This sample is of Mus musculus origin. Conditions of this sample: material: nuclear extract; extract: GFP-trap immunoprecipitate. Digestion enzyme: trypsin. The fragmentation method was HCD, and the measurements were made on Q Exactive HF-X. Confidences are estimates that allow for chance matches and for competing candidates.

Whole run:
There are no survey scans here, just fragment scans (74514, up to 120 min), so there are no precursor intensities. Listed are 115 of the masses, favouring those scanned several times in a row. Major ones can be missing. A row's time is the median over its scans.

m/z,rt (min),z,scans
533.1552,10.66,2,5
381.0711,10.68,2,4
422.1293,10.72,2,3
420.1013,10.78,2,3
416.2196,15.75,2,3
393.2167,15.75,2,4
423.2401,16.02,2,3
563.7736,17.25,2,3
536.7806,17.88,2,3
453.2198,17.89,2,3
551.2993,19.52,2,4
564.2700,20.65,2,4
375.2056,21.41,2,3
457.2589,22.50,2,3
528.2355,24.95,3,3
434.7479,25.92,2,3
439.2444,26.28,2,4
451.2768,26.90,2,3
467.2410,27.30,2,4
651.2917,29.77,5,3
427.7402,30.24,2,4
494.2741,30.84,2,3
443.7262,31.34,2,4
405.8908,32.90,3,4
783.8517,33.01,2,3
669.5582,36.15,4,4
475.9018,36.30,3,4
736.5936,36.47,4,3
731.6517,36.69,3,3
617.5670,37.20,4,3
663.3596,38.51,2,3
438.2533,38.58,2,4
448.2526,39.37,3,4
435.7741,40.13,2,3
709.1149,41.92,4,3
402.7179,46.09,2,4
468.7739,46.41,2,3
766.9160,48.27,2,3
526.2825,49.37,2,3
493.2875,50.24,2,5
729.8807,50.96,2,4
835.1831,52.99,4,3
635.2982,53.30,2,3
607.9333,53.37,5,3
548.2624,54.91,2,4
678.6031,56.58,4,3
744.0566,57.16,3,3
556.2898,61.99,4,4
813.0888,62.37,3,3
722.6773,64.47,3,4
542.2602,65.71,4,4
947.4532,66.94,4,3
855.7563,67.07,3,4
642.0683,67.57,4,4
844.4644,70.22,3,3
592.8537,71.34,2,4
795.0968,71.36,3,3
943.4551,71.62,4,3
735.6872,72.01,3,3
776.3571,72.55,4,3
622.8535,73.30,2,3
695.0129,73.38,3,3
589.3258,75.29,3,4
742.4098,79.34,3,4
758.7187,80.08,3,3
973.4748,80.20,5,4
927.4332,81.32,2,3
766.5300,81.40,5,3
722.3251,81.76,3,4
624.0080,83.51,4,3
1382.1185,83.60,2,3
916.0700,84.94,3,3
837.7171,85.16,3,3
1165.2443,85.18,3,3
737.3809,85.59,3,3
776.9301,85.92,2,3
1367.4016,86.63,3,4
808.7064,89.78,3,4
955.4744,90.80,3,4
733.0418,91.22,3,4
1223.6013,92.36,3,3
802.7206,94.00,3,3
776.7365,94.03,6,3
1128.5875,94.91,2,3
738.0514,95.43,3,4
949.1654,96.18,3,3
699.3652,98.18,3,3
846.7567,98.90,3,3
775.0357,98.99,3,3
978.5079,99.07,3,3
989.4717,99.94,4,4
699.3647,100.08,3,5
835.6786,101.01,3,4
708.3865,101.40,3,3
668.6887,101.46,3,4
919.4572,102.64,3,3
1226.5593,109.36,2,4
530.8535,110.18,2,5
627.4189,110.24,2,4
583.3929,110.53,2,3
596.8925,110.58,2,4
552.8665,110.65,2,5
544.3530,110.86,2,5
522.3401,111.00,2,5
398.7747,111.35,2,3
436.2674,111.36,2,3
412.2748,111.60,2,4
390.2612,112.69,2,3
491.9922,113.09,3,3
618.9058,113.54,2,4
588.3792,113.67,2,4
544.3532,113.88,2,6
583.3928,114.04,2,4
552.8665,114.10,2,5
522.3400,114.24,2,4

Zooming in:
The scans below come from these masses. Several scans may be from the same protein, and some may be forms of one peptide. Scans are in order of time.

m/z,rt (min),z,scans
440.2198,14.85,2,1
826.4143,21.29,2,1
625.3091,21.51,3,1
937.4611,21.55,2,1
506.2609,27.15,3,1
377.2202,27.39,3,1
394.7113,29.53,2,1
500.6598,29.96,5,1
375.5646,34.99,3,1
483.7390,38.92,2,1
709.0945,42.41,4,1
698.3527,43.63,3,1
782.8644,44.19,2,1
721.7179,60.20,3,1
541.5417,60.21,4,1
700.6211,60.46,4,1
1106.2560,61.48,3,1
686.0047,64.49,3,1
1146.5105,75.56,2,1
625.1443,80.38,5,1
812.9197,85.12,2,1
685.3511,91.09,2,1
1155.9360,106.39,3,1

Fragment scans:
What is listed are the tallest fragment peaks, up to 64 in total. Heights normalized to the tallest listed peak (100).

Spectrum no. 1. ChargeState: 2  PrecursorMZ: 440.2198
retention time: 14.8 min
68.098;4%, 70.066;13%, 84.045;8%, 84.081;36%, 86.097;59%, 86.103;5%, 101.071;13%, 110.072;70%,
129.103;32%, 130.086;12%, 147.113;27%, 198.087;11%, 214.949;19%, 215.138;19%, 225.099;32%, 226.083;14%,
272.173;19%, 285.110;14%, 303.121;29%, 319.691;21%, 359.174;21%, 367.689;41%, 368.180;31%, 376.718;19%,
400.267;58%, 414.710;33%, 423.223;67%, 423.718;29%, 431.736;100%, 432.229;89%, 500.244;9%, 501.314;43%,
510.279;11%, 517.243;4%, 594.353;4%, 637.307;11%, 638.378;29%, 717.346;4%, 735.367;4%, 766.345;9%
Matched peaks: 84.045 -> imm(E-H2O) | 84.081 -> imm(K-NH3) | 86.097 -> imm(L/I) | 110.072 -> imm(H) | 129.103 -> y1-H2O | 130.086 -> y1-NH3 | 147.113 -> y1 | 215.138 -> a2 | 500.244 -> y4 | 517.243 -> b4 | 637.307 -> y5 | 766.345 -> y6
Possible peptides:
1. IEHHTDK, probability 0.98
From: Zinc finger protein 638 (Znf638, Q61464)

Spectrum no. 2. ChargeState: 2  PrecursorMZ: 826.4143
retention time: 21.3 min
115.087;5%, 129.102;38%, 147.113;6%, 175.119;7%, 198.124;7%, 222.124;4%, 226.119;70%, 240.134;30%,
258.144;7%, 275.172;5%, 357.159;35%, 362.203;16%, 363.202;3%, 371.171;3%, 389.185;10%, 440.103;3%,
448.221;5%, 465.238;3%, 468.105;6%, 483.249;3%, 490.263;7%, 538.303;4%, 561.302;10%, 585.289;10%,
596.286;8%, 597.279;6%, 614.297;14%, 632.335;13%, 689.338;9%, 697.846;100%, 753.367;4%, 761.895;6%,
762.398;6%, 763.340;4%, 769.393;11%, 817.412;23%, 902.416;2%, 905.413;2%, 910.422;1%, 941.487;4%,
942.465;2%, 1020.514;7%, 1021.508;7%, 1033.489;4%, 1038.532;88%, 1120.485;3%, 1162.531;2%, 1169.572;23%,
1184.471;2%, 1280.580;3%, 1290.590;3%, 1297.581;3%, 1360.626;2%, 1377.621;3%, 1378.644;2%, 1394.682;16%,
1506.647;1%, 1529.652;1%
Matched peaks: 129.102 -> y1-H2O | 147.113 -> y1 | 198.124 -> internal-PQ-CO | 226.119 -> internal-PQ | 240.134 -> b2-H2O | 258.144 -> b2 | 275.172 -> y2 | 357.159 -> internal-PQM | 362.203 -> y3 | 490.263 -> y4 | 561.302 -> y5 | 585.289 -> y11 2+ | 596.286 -> b5-H2O | 614.297 -> b5 | 632.335 -> y6 | 689.338 -> b13 2+ | 697.846 -> y13 2+ | 753.367 -> b14 2+ | 761.895 -> y14 2+ | 762.398 -> y14 2+ M+1 | 769.393 -> y7 | 817.412 -> parent-H2O 2+ | 941.487 -> y9 | 1020.514 -> y10-H2O | 1021.508 -> y10-NH3 | 1038.532 -> y10 | 1169.572 -> y11 | 1360.626 -> b13-NH3 | 1394.682 -> y13
Possible peptides:
1. EKPQMPTAHAAQSQK, probability 0.99
From: Ubiquitin-associated protein 2 (Ubap2, Q91VX2)

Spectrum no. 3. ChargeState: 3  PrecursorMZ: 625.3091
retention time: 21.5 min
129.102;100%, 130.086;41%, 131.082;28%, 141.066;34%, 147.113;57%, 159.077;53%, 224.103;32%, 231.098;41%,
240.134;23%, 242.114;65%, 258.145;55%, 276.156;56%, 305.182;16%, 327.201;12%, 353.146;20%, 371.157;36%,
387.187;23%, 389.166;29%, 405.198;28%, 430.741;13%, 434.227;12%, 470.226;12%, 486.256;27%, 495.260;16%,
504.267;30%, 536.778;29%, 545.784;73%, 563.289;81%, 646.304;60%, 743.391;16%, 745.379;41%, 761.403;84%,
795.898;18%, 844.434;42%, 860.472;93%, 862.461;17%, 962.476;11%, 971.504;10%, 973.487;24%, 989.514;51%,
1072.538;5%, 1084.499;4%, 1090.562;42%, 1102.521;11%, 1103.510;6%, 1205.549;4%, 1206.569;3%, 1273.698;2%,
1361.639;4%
Matched peaks: 129.102 -> y1-H2O | 130.086 -> y1-NH3 | 147.113 -> y1 | 159.077 -> a2 | 305.182 -> y3 | 327.201 -> internal-PTK | 434.227 -> y4 | 470.226 -> internal-KPDE | 495.260 -> b5-H2O | 563.289 -> y16 3+ | 646.304 -> y6 | 745.379 -> y14 2+ | 795.898 -> y15 2+ | 844.434 -> y16 2+ | 962.476 -> y9 | 1072.538 -> y10-H2O | 1205.549 -> y11 | 1361.639 -> y13
Possible peptides:
1. ADPTKGVDQTSKPDETGK, probability 0.99
From: a variant or close relative of Zinc finger protein 638 (Znf638, Q61464)
Probably mixed in: GTTEVEKVEEK (2+), giving 276.156 -> y2 | 389.166 -> b4 | 405.198 -> y3 | 504.267 -> y4 | 761.403 -> y6 | 860.472 -> y7 | 973.487 -> b9 | 989.514 -> y8 | 1090.562 -> y9 | 1102.521 -> b10

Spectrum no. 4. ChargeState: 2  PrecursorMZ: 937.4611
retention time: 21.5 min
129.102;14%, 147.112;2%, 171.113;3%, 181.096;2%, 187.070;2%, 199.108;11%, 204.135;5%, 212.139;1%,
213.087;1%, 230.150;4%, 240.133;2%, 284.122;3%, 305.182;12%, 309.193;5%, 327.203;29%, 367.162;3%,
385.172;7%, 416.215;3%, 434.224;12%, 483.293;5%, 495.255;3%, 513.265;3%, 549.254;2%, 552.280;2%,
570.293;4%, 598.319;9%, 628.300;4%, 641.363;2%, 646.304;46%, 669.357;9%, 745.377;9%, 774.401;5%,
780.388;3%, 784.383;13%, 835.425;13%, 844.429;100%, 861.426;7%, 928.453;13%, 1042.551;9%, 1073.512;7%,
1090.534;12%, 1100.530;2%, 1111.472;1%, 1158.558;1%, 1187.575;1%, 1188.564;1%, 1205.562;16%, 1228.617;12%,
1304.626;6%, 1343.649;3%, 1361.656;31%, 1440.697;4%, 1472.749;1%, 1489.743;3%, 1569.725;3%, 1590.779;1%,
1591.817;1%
The same neutral mass as scan 3, at another charge and at about the same time. Recurring here: scan 3's y1, y3, y4, y6, y11, y13, y14 2+ and y16 2+.
Matched peaks: 129.102 -> y1-H2O | 147.112 -> y1 | 171.113 -> internal-PT-CO | 181.096 -> internal-PT-H2O | 187.070 -> b2 | 199.108 -> internal-PT | 204.135 -> y2 | 212.139 -> internal-TK-H2O | 213.087 -> internal-DP | 230.150 -> internal-TK | 284.122 -> b3 | 305.182 -> y3 | 309.193 -> internal-PTK-H2O | 327.203 -> internal-PTK | 367.162 -> b4-H2O | 385.172 -> b4 | 416.215 -> y4-H2O | 434.224 -> y4 | 483.293 -> internal-PTKGV | 495.255 -> b5-H2O | 513.265 -> b5 | 549.254 -> y5 | 552.280 -> b6-H2O | 570.293 -> b6 | 598.319 -> internal-PTKGVD | 628.300 -> y6-H2O | 641.363 -> a7 | 646.304 -> y6 | 669.357 -> b7 | 745.377 -> y14 2+ | 774.401 -> y7 | 784.383 -> b8 | 835.425 -> y16-H2O 2+ | 844.429 -> y16 2+ | 861.426 -> y8 | 928.453 -> parent-H2O 2+ | 1073.512 -> y10-NH3 | 1090.534 -> y10 | 1100.530 -> b11 | 1205.562 -> y11 | 1228.617 -> b12 | 1304.626 -> y12 | 1343.649 -> y13-H2O | 1361.656 -> y13 | 1440.697 -> b14 | 1489.743 -> y14 | 1569.725 -> b15 | 1590.779 -> y15
Possible peptides:
1. ADPTKGVDQTSKPDETGK, probability 0.99
From: a variant or close relative of Zinc finger protein 638 (Znf638, Q61464)

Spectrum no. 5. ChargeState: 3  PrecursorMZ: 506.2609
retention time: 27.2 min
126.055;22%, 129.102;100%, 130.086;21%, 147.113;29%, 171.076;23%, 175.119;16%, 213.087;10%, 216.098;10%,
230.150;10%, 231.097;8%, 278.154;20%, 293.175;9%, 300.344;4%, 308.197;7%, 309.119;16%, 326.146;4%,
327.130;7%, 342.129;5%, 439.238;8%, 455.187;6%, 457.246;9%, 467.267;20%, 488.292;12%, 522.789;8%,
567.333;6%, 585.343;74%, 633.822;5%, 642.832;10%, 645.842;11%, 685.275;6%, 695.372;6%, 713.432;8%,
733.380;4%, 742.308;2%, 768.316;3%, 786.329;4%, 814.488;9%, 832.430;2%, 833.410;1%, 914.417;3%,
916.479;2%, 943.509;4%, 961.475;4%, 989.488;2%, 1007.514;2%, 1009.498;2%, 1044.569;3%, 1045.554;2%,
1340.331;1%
Matched peaks: 129.102 -> y1-H2O | 130.086 -> y1-NH3 | 147.113 -> y1 | 213.087 -> internal-ET-H2O | 216.098 -> b2 | 230.150 -> internal-TK | 231.097 -> internal-ET | 278.154 -> y2 | 293.175 -> y5 2+ | 308.197 -> internal-PPI | 326.146 -> b3-H2O | 327.130 -> b3-NH3 | 439.238 -> internal-PPIM | 455.187 -> b4-H2O | 488.292 -> y4 | 522.789 -> y9 2+ | 585.343 -> y5 | 642.832 -> y11-NH3 2+ | 685.275 -> b6-H2O | 713.432 -> y6 | 786.329 -> b7-H2O | 814.488 -> y7 | 914.417 -> b8-H2O | 1044.569 -> y9
Possible peptides:
1. QSQETETKPPIMK, probability 0.99
From: Zinc finger protein 638 (Znf638, Q61464)

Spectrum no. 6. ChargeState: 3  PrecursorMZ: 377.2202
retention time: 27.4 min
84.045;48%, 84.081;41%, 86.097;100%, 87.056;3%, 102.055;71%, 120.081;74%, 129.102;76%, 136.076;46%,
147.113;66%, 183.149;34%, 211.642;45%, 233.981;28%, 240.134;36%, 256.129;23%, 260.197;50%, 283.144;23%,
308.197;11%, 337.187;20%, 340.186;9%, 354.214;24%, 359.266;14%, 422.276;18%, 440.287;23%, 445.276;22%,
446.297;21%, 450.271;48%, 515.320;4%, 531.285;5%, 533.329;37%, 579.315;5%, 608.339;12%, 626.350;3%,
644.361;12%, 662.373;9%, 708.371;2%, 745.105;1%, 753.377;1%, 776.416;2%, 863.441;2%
Matched peaks: 84.045 -> imm(E-H2O) | 84.081 -> imm(K-NH3) | 86.097 -> imm(L/I) | 102.055 -> a1 | 129.102 -> y1-H2O | 147.113 -> y1 | 240.134 -> b2-H2O | 260.197 -> y2 | 337.187 -> b3-H2O | 340.186 -> internal-PIE | 359.266 -> y3 | 446.297 -> y4 | 450.271 -> b4-H2O | 515.320 -> y5-H2O | 533.329 -> y5 | 579.315 -> b5-H2O | 644.361 -> y6-H2O | 662.373 -> y6 | 753.377 -> b7-H2O
Possible peptides:
1. EKPIESSVIK, probability 0.99
From: Zinc finger protein 638 (Znf638, Q61464)

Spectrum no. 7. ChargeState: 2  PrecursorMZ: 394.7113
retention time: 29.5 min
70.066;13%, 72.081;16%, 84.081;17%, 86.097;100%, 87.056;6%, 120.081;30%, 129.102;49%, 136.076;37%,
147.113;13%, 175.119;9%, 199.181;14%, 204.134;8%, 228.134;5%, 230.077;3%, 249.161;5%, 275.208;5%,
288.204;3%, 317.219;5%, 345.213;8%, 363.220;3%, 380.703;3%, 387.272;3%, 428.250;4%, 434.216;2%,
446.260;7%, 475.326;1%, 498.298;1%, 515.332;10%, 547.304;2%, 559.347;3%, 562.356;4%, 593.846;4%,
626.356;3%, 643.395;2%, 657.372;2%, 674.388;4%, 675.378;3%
Matched peaks: 84.081 -> imm(K-NH3) | 86.097 -> imm(L/I) | 87.056 -> a1 | 129.102 -> y1-H2O | 147.113 -> y1 | 204.134 -> y2 | 230.077 -> b2 | 317.219 -> y3 | 428.250 -> y4-H2O | 446.260 -> y4 | 559.347 -> y5
Possible peptides:
1. NDLELGK, probability 0.99
From: Zinc finger protein 638 (Znf638, Q61464)

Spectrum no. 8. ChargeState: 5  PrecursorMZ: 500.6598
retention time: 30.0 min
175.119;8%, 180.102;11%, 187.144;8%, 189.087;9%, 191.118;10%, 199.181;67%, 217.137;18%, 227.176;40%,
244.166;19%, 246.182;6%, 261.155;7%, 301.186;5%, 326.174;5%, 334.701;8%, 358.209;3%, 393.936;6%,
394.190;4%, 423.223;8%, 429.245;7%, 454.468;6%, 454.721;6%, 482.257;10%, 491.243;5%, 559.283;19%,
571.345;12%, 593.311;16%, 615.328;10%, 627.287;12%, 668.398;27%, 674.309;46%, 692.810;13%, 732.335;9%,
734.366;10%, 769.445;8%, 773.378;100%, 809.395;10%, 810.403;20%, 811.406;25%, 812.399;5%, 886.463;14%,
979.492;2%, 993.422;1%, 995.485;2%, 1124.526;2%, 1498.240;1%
Matched peaks: 246.182 -> y2 | 334.701 -> y6 2+ | 571.345 -> y5 | 668.398 -> y6 | 732.335 -> b13-NH3 2+ | 769.445 -> y7
Possible peptides:
1. KGKPHGSRWDDESHITPPVEVK, probability 0.60
2. something else, probability 0.40
From: Zinc finger protein 638 (Znf638, Q61464), if the peptide is right

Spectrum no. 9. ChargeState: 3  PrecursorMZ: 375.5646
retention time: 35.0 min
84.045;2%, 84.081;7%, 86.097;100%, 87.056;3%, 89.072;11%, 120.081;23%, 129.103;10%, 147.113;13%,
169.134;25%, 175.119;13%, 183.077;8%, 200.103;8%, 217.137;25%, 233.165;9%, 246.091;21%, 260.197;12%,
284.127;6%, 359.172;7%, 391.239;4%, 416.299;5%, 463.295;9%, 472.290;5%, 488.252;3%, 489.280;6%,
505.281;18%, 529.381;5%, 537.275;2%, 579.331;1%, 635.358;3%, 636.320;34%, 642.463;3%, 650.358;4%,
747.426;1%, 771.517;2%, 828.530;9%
Matched peaks: 84.045 -> imm(E-H2O) | 84.081 -> imm(K-NH3) | 86.097 -> imm(L/I) | 175.119 -> y1 | 183.077 -> b2-NH3 | 200.103 -> b2 | 284.127 -> internal-PGE | 416.299 -> y3 | 463.295 -> y8 2+ | 529.381 -> y4 | 642.463 -> y5 | 771.517 -> y6 | 828.530 -> y7
Possible peptides:
1. AQPGELILKR, probability 0.99
From: N-myc proto-oncogene protein (Mycn, P03966)

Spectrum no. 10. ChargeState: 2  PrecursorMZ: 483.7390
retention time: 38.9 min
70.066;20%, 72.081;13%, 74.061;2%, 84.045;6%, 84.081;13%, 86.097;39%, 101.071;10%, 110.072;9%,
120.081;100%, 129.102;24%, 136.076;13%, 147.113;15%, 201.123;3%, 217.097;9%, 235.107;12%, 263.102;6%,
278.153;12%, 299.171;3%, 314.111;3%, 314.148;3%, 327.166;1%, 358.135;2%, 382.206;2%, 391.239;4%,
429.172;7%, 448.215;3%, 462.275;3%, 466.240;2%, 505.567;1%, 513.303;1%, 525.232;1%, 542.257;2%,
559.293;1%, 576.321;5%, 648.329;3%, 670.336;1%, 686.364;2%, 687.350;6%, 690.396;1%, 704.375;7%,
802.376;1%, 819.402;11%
Matched peaks: 84.045 -> imm(Q-NH3) | 84.081 -> imm(K-NH3) | 86.097 -> imm(L/I) | 101.071 -> imm(Q) | 120.081 -> imm(F) | 129.102 -> y1-H2O | 147.113 -> y1 | 235.107 -> a2 | 263.102 -> b2 | 278.153 -> y2 | 299.171 -> internal-NAI | 314.148 -> internal-QNA | 358.135 -> internal-DQN | 391.239 -> y3 | 429.172 -> internal-DQNA | 462.275 -> y4 | 559.293 -> y5-NH3 | 576.321 -> y5 | 687.350 -> y6-NH3 | 704.375 -> y6 | 802.376 -> y7-NH3 | 819.402 -> y7
Possible peptides:
1. FDQNAIMK, probability 0.99
From: m7GpppN-mRNA hydrolase (Dcp2, Q9CYC6)

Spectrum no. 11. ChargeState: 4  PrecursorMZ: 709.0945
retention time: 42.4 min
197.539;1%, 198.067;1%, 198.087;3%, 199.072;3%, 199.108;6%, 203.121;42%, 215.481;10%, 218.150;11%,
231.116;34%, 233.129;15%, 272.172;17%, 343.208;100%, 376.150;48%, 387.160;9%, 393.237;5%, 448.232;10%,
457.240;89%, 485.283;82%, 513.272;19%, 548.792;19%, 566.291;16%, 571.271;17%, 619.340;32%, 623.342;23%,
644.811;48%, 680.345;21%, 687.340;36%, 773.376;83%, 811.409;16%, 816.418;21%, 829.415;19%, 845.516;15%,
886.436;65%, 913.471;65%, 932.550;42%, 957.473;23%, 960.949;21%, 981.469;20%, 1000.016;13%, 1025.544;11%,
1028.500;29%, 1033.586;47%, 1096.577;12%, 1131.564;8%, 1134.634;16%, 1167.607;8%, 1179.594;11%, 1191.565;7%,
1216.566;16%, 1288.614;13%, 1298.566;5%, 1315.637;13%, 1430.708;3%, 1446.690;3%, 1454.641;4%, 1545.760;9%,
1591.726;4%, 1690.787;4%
Matched peaks: 199.108 -> internal-PT | 203.121 -> a2 | 231.116 -> b2 | 343.208 -> y3 | 376.150 -> internal-DPY | 393.237 -> internal-VHR | 448.232 -> y8-H2O 2+ | 457.240 -> y8 2+ | 566.291 -> b10 2+ | 571.271 -> internal-PTEKD | 623.342 -> b5 | 644.811 -> y11 2+ | 680.345 -> b12 2+ | 773.376 -> b14 2+ | 816.418 -> y7 | 913.471 -> y8 | 960.949 -> b17 2+ | 1028.500 -> y9 | 1131.564 -> b10 | 1191.565 -> y10 | 1288.614 -> y11 | 1430.708 -> b13 | 1545.760 -> b14
Possible peptides:
1. VMVHRPQGPELDADPYDPTEKDPAR, probability 0.90
From: Nucleolar complex protein 4 homolog (Noc4l, Q8BHY2)
Probably mixed in: TALPGRSEAAAAAAGAASDPAAAR (3+), giving 485.283 -> y5 | 687.340 -> y7 | 829.415 -> y9 | 886.436 -> y10 | 957.473 -> y11 | 1096.577 -> b12 | 1167.607 -> b13

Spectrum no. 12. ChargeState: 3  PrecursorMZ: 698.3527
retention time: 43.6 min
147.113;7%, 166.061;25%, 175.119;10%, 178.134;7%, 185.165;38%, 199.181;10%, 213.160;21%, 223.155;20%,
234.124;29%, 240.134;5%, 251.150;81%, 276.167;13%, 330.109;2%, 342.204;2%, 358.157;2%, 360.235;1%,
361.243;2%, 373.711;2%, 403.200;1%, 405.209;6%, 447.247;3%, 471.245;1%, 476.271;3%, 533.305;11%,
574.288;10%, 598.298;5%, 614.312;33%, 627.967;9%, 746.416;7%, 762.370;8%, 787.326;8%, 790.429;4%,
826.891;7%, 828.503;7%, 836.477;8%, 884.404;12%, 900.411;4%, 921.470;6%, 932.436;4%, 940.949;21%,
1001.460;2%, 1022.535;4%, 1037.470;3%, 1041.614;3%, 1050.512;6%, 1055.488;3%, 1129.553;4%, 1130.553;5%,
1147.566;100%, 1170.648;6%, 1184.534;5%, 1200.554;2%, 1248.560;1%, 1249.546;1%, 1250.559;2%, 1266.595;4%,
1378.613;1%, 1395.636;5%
Matched peaks: 175.119 -> y1 | 185.165 -> a2 | 213.160 -> b2 | 276.167 -> y2 | 342.204 -> internal-ILD | 373.711 -> y6 2+ | 405.209 -> y3 | 447.247 -> y7 2+ | 471.245 -> internal-ILDE | 533.305 -> y4 | 746.416 -> y6 | 762.370 -> y12 2+ | 826.891 -> y13 2+ | 884.404 -> y14 2+ | 932.436 -> y15-NH3 2+ | 940.949 -> y15 2+ | 1022.535 -> y8 | 1200.554 -> b10 | 1266.595 -> y10 | 1378.613 -> y11-NH3 | 1395.636 -> y11
Possible peptides:
1. VILDEKEEDEFNVKETR, probability 0.99
From: Zinc finger protein 638 (Znf638, Q61464)

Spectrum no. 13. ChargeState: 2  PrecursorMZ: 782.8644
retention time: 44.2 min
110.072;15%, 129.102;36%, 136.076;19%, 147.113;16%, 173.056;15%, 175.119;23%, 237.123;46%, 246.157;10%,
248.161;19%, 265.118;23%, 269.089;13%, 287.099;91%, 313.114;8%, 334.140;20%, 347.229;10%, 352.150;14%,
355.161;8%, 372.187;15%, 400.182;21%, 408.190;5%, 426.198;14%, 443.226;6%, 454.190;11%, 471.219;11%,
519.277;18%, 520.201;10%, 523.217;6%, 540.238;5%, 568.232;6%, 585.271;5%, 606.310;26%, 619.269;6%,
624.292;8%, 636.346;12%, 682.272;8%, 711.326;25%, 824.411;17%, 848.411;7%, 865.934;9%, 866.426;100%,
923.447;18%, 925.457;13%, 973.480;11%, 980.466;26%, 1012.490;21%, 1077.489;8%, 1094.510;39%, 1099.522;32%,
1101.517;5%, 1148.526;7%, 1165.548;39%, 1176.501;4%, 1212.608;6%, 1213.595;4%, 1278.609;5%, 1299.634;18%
Matched peaks: 129.102 -> y1-H2O | 136.076 -> imm(Y) | 147.113 -> y1 | 173.056 -> b2 | 248.161 -> y2 | 269.089 -> b3-H2O | 287.099 -> b3 | 347.229 -> y3 | 372.187 -> a4 | 400.182 -> b4 | 443.226 -> a5 | 454.190 -> b5-NH3 | 471.219 -> b5 | 519.277 -> y5 | 520.201 -> internal-PYSGD | 568.232 -> b6-NH3 | 606.310 -> y6 | 619.269 -> internal-PYSGDV | 848.411 -> y8-H2O | 866.426 -> y8 | 980.466 -> y9 | 1077.489 -> y10-NH3 | 1094.510 -> y10 | 1148.526 -> y11-NH3 | 1165.548 -> y11
Possible peptides:
1. DGNLANNPYSGDVTK, probability 0.99
From: Ubiquitin-associated protein 2 (Ubap2, Q91VX2)

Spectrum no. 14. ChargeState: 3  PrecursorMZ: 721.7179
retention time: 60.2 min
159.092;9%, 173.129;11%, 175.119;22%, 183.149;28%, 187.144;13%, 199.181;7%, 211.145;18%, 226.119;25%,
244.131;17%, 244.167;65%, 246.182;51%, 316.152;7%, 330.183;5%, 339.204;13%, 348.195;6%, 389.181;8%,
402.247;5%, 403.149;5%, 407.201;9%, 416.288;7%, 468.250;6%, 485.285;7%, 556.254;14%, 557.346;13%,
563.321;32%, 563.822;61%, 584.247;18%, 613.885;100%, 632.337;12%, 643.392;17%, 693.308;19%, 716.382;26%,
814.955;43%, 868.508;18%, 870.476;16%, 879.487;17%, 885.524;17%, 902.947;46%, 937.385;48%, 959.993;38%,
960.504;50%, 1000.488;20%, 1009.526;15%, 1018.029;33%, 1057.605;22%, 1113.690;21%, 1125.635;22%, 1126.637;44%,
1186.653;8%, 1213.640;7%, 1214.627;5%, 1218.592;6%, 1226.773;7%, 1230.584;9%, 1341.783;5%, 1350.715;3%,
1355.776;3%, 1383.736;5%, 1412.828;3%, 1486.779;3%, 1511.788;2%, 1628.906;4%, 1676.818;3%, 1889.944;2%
Matched peaks: 183.149 -> internal-LP-CO | 211.145 -> internal-LP | 226.119 -> b2-H2O | 244.131 -> b2 | 246.182 -> y2 | 389.181 -> b3-H2O | 403.149 -> internal-SEAD | 416.288 -> y4 | 557.346 -> y10 2+ | 613.885 -> y11 2+ | 643.392 -> y6-NH3 | 814.955 -> y15 2+ | 870.476 -> y16-NH3 2+ | 885.524 -> y8-H2O | 902.947 -> b16 2+ | 937.385 -> b8 | 960.504 -> y17 2+ | 1009.526 -> y18-NH3 2+ | 1018.029 -> y18 2+ | 1113.690 -> y10 | 1226.773 -> y11 | 1341.783 -> y12 | 1412.828 -> y13 | 1628.906 -> y15
Possible peptides:
1. KDYQSEADLPIRSPFGIVK, probability 0.99
From: Zinc finger protein 638 (Znf638, Q61464)

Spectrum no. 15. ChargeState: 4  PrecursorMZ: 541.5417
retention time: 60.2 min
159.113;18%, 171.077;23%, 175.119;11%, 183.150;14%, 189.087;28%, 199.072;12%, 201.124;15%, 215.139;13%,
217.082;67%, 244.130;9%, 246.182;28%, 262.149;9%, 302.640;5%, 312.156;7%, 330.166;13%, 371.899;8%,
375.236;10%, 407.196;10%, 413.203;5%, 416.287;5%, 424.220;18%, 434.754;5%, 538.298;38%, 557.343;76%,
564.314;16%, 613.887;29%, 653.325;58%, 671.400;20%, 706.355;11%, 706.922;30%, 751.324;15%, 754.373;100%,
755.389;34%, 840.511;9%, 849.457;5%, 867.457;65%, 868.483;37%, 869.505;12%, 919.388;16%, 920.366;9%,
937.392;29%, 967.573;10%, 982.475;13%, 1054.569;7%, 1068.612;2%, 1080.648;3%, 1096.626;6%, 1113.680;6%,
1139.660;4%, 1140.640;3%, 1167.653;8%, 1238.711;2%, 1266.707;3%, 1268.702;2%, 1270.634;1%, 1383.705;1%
The same neutral mass as scan 14, in a different charge state and at about the same time. Recurring here: scan 14's b2, b8, y2, y4, y10, y10 2+ and y11 2+.
Matched peaks: 244.130 -> b2 | 246.182 -> y2 | 302.640 -> b5-H2O 2+ | 371.899 -> y10 3+ | 407.196 -> b3 | 416.287 -> y4 | 557.343 -> y10 2+ | 613.887 -> y11 2+ | 671.400 -> y12 2+ | 706.922 -> y13 2+ | 751.324 -> b6 | 919.388 -> b8-H2O | 920.366 -> b8-NH3 | 937.392 -> b8 | 1113.680 -> y10
Possible peptides:
1. KDYQSEADLPIRSPFGIVK, probability 0.90
From: Zinc finger protein 638 (Znf638, Q61464)

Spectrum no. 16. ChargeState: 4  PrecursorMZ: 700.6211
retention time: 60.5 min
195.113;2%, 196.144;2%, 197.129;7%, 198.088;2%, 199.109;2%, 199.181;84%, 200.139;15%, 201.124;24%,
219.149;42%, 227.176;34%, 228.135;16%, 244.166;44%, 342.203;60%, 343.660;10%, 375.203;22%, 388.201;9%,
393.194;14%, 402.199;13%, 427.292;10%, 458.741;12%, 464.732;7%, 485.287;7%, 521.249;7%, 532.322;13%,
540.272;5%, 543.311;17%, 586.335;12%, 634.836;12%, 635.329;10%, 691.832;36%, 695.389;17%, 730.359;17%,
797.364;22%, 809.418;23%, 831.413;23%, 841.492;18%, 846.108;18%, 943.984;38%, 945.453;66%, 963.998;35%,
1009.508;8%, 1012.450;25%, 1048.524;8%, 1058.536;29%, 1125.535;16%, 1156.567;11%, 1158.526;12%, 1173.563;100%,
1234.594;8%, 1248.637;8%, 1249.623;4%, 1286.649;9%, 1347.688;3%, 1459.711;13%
Matched peaks: 219.149 -> a2 | 375.203 -> b3 | 532.322 -> y4 | 695.389 -> y5 | 730.359 -> y11 2+ | 963.998 -> y15 2+ | 1048.524 -> y8 | 1234.594 -> y9 | 1459.711 -> y11
Possible peptides:
1. FVQLEGAKPLEKPQWESHYLFPR, probability 0.90
From: Nucleolar complex protein 4 homolog (Noc4l, Q8BHY2)

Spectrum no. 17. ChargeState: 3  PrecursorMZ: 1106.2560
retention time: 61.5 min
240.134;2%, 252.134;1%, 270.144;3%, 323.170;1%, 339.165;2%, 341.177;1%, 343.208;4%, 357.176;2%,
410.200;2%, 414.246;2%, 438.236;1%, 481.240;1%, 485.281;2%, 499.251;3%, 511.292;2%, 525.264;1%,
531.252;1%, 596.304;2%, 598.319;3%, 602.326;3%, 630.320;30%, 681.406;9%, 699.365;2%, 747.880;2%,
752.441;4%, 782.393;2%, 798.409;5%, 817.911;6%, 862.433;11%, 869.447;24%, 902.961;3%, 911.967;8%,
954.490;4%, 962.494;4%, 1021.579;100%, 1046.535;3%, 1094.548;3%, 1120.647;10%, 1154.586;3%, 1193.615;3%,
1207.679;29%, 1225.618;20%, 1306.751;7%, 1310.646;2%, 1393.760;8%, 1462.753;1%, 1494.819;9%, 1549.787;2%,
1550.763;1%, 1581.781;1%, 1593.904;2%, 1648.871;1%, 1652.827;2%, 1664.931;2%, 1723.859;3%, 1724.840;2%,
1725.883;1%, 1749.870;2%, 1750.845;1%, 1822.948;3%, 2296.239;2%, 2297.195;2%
Matched peaks: 240.134 -> internal-PAA | 252.134 -> internal-APT-H2O | 270.144 -> internal-APT | 343.208 -> y3 | 357.176 -> internal-APTS | 414.246 -> y4 | 438.236 -> internal-PAAPT | 485.281 -> y5 | 499.251 -> internal-PATSAA | 511.292 -> y11 2+ | 525.264 -> internal-PAAPTS | 531.252 -> b5 | 602.326 -> a6 | 630.320 -> b6 | 681.406 -> y7 | 747.880 -> b16 2+ | 752.441 -> y8 | 782.393 -> b17-H2O 2+ | 798.409 -> b8 | 817.911 -> b18-H2O 2+ | 862.433 -> b19 2+ | 869.447 -> b9 | 902.961 -> b20-H2O 2+ | 911.967 -> b20 2+ | 962.494 -> b21 2+ | 1021.579 -> y11 | 1046.535 -> b23-H2O 2+ | 1120.647 -> y12 | 1154.586 -> b12 | 1207.679 -> y13 | 1225.618 -> b13 | 1306.751 -> y14 | 1494.819 -> y16 | 1581.781 -> b17 | 1593.904 -> y17 | 1652.827 -> b18 | 1664.931 -> y18 | 1723.859 -> b19
Possible peptides:
1. RESASVPAAPTSAPATSAAVTSVSVPATAPVAAPAR, probability 0.99
From: N-myc proto-oncogene protein (Mycn, P03966)

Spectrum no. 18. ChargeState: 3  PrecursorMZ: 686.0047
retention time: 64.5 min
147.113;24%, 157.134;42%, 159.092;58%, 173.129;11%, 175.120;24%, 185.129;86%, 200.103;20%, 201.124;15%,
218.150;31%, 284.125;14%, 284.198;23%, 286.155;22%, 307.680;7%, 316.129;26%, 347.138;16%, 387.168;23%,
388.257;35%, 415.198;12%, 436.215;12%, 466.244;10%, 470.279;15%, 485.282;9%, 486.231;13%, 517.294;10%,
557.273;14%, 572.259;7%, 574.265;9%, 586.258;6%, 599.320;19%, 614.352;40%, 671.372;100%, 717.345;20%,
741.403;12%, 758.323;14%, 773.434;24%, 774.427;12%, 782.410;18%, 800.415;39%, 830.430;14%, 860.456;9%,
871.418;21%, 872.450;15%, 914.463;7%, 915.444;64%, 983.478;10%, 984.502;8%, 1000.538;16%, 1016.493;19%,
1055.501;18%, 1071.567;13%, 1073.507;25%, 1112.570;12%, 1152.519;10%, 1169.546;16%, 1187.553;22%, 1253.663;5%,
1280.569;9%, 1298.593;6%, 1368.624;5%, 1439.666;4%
Matched peaks: 147.113 -> y1 | 157.134 -> a2 | 159.092 -> imm(W) | 185.129 -> b2 | 200.103 -> internal-AQ | 201.124 -> y2-NH3 | 218.150 -> y2 | 284.125 -> internal-EGP | 284.198 -> b3 | 286.155 -> internal-VW | 307.680 -> y6 2+ | 316.129 -> internal-WE | 387.168 -> internal-WEA | 388.257 -> y4 | 415.198 -> internal-VWE | 470.279 -> b4 | 517.294 -> y5 | 599.320 -> b5 | 614.352 -> y6 | 671.372 -> y7 | 741.403 -> b7 | 782.410 -> y8-H2O | 800.415 -> y8 | 915.444 -> y9 | 1016.493 -> y10 | 1055.501 -> y11-H2O | 1073.507 -> y11 | 1169.546 -> y12-H2O | 1187.553 -> y12 | 1298.593 -> y13-NH3 | 1368.624 -> b13-NH3 | 1439.666 -> y15-H2O
Possible peptides:
1. LAVWEAAQNGTDEGPEGLAK, probability 0.99
From: Ubiquitin-associated protein 2 (Ubap2, Q91VX2)

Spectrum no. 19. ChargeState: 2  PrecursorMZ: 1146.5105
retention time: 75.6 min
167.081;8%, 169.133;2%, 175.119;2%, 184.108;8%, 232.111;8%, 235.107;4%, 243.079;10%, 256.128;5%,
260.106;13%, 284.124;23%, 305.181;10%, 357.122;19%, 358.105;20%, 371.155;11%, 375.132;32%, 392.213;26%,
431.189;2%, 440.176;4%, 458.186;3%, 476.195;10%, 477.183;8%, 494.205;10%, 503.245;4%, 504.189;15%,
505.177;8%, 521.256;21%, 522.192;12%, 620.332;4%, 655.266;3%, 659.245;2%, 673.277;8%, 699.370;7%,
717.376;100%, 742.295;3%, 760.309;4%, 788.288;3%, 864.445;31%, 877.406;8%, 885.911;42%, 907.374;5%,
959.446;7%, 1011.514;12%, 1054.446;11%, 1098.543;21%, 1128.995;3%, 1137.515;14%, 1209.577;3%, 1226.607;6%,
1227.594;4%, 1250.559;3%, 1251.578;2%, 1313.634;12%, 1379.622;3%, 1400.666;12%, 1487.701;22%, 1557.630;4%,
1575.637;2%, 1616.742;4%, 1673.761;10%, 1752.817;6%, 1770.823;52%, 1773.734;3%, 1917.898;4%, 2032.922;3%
Matched peaks: 232.111 -> a2 | 235.107 -> internal-SF | 243.079 -> b2-NH3 | 260.106 -> b2 | 284.124 -> internal-PGE | 305.181 -> y3 | 357.122 -> b3-H2O | 358.105 -> b3-NH3 | 371.155 -> internal-PGES | 375.132 -> b3 | 392.213 -> y4 | 431.189 -> internal-FPGE | 458.186 -> internal-PGESS | 503.245 -> y5-H2O | 504.189 -> b4-H2O | 505.177 -> b4-NH3 | 521.256 -> y5 | 659.245 -> b6-NH3 | 699.370 -> y7-H2O | 717.376 -> y7 | 788.288 -> b7-NH3 | 864.445 -> y8 | 877.406 -> y17-NH3 2+ | 885.911 -> y17 2+ | 959.446 -> y18 2+ | 1011.514 -> y9 | 1098.543 -> y10 | 1209.577 -> y11-NH3 | 1226.607 -> y11 | 1313.634 -> y12 | 1400.666 -> y13 | 1487.701 -> y14 | 1557.630 -> b14-H2O | 1575.637 -> b14 | 1616.742 -> y15 | 1673.761 -> y16 | 1752.817 -> y17-H2O | 1770.823 -> y17 | 1917.898 -> y18 | 2032.922 -> y19
Possible peptides:
1. QMDFPGESSSQSFFPVESGTK, probability 0.99
From: Zinc finger protein 638 (Znf638, Q61464)

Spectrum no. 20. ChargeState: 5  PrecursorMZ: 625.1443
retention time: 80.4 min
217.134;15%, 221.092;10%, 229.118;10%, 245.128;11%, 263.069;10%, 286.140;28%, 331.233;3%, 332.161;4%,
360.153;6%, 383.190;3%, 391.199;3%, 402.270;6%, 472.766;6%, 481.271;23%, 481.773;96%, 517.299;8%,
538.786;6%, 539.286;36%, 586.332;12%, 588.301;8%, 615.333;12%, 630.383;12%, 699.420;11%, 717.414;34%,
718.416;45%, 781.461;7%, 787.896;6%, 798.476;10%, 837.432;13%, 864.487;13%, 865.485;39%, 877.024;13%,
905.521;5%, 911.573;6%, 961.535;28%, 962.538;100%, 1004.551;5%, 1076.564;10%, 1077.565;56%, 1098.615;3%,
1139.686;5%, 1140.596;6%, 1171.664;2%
Matched peaks: 221.092 -> b2 | 586.332 -> y5 | 699.420 -> y6 | 781.461 -> y21 3+ | 798.476 -> y7 | 877.024 -> y16 2+ | 911.573 -> y8 | 1139.686 -> y10 | 1171.664 -> y21 2+
Possible peptides:
1. GYSTEEIYNLAKPFGALKDILVLSSHKK, probability 0.90
From: Zinc finger protein 638 (Znf638, Q61464)
Probably mixed in: GIDPFSLDALAK (2+), giving 286.140 -> b3 | 331.233 -> y3 | 402.270 -> y4 | 517.299 -> y5 | 630.383 -> y6 | 717.414 -> y7 | 864.487 -> y8 | 961.535 -> y9 | 1076.564 -> y10

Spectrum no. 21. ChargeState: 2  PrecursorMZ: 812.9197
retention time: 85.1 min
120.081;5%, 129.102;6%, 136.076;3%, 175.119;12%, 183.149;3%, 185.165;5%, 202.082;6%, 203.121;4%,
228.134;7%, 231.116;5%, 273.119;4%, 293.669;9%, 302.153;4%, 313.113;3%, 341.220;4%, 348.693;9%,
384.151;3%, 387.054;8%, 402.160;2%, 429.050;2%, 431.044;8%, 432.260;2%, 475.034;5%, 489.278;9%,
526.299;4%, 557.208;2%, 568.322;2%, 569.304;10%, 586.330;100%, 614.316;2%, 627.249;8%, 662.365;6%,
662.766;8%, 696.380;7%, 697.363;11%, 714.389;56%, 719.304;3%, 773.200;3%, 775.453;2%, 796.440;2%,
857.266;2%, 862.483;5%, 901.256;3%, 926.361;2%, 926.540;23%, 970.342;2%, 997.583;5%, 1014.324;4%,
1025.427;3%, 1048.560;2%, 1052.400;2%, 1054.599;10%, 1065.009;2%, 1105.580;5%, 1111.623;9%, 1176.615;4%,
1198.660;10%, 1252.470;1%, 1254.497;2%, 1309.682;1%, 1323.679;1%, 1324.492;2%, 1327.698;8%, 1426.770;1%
Matched peaks: 120.081 -> imm(F) | 136.076 -> imm(Y) | 175.119 -> y1 | 203.121 -> a2 | 231.116 -> b2 | 302.153 -> b3 | 662.365 -> y5 | 775.453 -> y6 | 862.483 -> y7 | 1048.560 -> y8 | 1105.580 -> y9 | 1176.615 -> y10 | 1323.679 -> y11
Possible peptides:
1. MVAFAGWSLPVQYR, probability 0.90
From: Aminomethyltransferase, mitochondrial (Amt, Q8CFA2)

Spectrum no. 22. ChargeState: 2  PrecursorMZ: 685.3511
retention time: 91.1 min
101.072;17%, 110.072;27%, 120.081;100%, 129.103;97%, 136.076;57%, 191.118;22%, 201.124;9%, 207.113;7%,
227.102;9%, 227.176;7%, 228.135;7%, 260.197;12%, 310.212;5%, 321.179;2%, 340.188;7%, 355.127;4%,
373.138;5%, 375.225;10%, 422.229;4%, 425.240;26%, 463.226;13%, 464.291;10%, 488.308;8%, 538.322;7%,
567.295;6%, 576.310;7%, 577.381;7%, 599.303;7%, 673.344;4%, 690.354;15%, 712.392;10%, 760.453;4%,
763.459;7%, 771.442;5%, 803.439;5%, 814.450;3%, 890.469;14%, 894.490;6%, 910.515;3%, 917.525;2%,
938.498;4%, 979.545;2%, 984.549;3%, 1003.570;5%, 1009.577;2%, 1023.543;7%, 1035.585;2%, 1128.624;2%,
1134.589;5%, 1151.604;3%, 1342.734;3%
Matched peaks: 101.072 -> imm(Q) | 120.081 -> imm(F) | 129.103 -> y1-H2O | 191.118 -> a2 | 260.197 -> y2 | 464.291 -> y4 | 567.295 -> y9-H2O 2+ | 576.310 -> y9 2+ | 577.381 -> y5 | 763.459 -> y6 | 894.490 -> y7 | 1023.543 -> y8 | 1134.589 -> y9-NH3 | 1151.604 -> y9
Possible peptides:
1. AFQEMWLGFLK, probability 0.99
From: Nucleolar complex protein 4 homolog (Noc4l, Q8BHY2)

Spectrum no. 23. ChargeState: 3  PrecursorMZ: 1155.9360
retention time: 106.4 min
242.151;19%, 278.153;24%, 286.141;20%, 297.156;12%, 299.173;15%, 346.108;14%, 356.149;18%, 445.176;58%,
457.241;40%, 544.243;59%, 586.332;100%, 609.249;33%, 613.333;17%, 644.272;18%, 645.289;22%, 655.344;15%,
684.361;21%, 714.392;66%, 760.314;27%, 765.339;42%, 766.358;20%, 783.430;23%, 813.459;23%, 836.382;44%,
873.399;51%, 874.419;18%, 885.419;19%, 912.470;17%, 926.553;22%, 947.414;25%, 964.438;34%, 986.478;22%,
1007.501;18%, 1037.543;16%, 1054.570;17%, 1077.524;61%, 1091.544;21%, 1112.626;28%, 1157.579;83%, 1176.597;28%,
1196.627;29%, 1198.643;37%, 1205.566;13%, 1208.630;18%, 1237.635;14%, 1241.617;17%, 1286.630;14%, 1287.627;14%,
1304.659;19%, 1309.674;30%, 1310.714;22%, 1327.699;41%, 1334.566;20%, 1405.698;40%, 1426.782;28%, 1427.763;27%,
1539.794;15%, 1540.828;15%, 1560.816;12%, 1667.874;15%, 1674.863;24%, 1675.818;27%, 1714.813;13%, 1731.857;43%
Matched peaks: 278.153 -> y2 | 286.141 -> b3 | 299.173 -> internal-NAL | 609.249 -> y5 | 684.361 -> b7 | 765.339 -> y7 | 783.430 -> b8 | 836.382 -> y8 | 947.414 -> y9-NH3 | 964.438 -> y9 | 1077.524 -> y10 | 1176.597 -> y11 | 1196.627 -> b12 | 1286.630 -> y12-H2O | 1287.627 -> y12-NH3 | 1304.659 -> y12 | 1309.674 -> b13 | 1405.698 -> y13 | 1674.863 -> y16 | 1714.813 -> y17-NH3 | 1731.857 -> y17
Possible peptides:
1. GLDVGLEVVENALLALQGPTATQVLQAGVTDDMK, probability 0.90
From: Aminomethyltransferase, mitochondrial (Amt, Q8CFA2)

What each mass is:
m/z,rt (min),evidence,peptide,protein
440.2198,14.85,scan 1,IEHHTDK,Znf638
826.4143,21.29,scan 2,EKPQMPTAHAAQSQK,Ubap2
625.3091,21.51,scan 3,ADPTKGVDQTSKPDETGK,a variant or close relative of Znf638
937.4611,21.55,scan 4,ADPTKGVDQTSKPDETGK,a variant or close relative of Znf638
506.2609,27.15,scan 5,QSQETETKPPIMK,Znf638
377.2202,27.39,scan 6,EKPIESSVIK,Znf638
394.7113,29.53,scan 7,NDLELGK,Znf638
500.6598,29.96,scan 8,KGKPHGSRWDDESHITPPVEVK (uncertain),"Znf638, if the peptide is right"
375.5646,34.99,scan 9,AQPGELILKR,Mycn
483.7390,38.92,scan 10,FDQNAIMK,Dcp2
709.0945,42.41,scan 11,VMVHRPQGPELDADPYDPTEKDPAR,Noc4l
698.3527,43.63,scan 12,VILDEKEEDEFNVKETR,Znf638
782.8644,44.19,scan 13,DGNLANNPYSGDVTK,Ubap2
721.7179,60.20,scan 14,KDYQSEADLPIRSPFGIVK,Znf638
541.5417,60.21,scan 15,KDYQSEADLPIRSPFGIVK,Znf638
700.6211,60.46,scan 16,FVQLEGAKPLEKPQWESHYLFPR,Noc4l
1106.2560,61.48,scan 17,RESASVPAAPTSAPATSAAVTSVSVPATAPVAAPAR,Mycn
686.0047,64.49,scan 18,LAVWEAAQNGTDEGPEGLAK,Ubap2
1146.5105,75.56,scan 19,QMDFPGESSSQSFFPVESGTK,Znf638
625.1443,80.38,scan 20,GYSTEEIYNLAKPFGALKDILVLSSHKK,Znf638
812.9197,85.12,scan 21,MVAFAGWSLPVQYR,Amt
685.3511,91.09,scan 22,AFQEMWLGFLK,Noc4l
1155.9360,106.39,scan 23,GLDVGLEVVENALLALQGPTATQVLQAGVTDDMK,Amt

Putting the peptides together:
- Scans 1, 3, 4, 5, 6, 7, 12, 14, 15, 19 and 20: 9 peptides of Zinc finger protein 638 (Znf638, Q61464) or of its close relatives. Scan 8 may belong here too.
- Scans 2, 13 and 18: 3 peptides of Ubiquitin-associated protein 2 (Ubap2, Q91VX2). These scans cover residues 15-29, 212-231 and 868-882 of its 1132 residues.
- Scans 9 and 17: 2 peptides of N-myc proto-oncogene protein (Mycn, P03966). These scans cover residues 201-236 and 311-320 of its 462 residues.
- Scans 11, 16 and 22: 3 peptides of Nucleolar complex protein 4 homolog (Noc4l, Q8BHY2). These scans cover residues 125-147, 251-261 and 403-427 of its 516 residues.
- Scans 21 and 23: 2 peptides of Aminomethyltransferase, mitochondrial (Amt, Q8CFA2). These scans cover residues 49-62 and 167-200 of its 403 residues.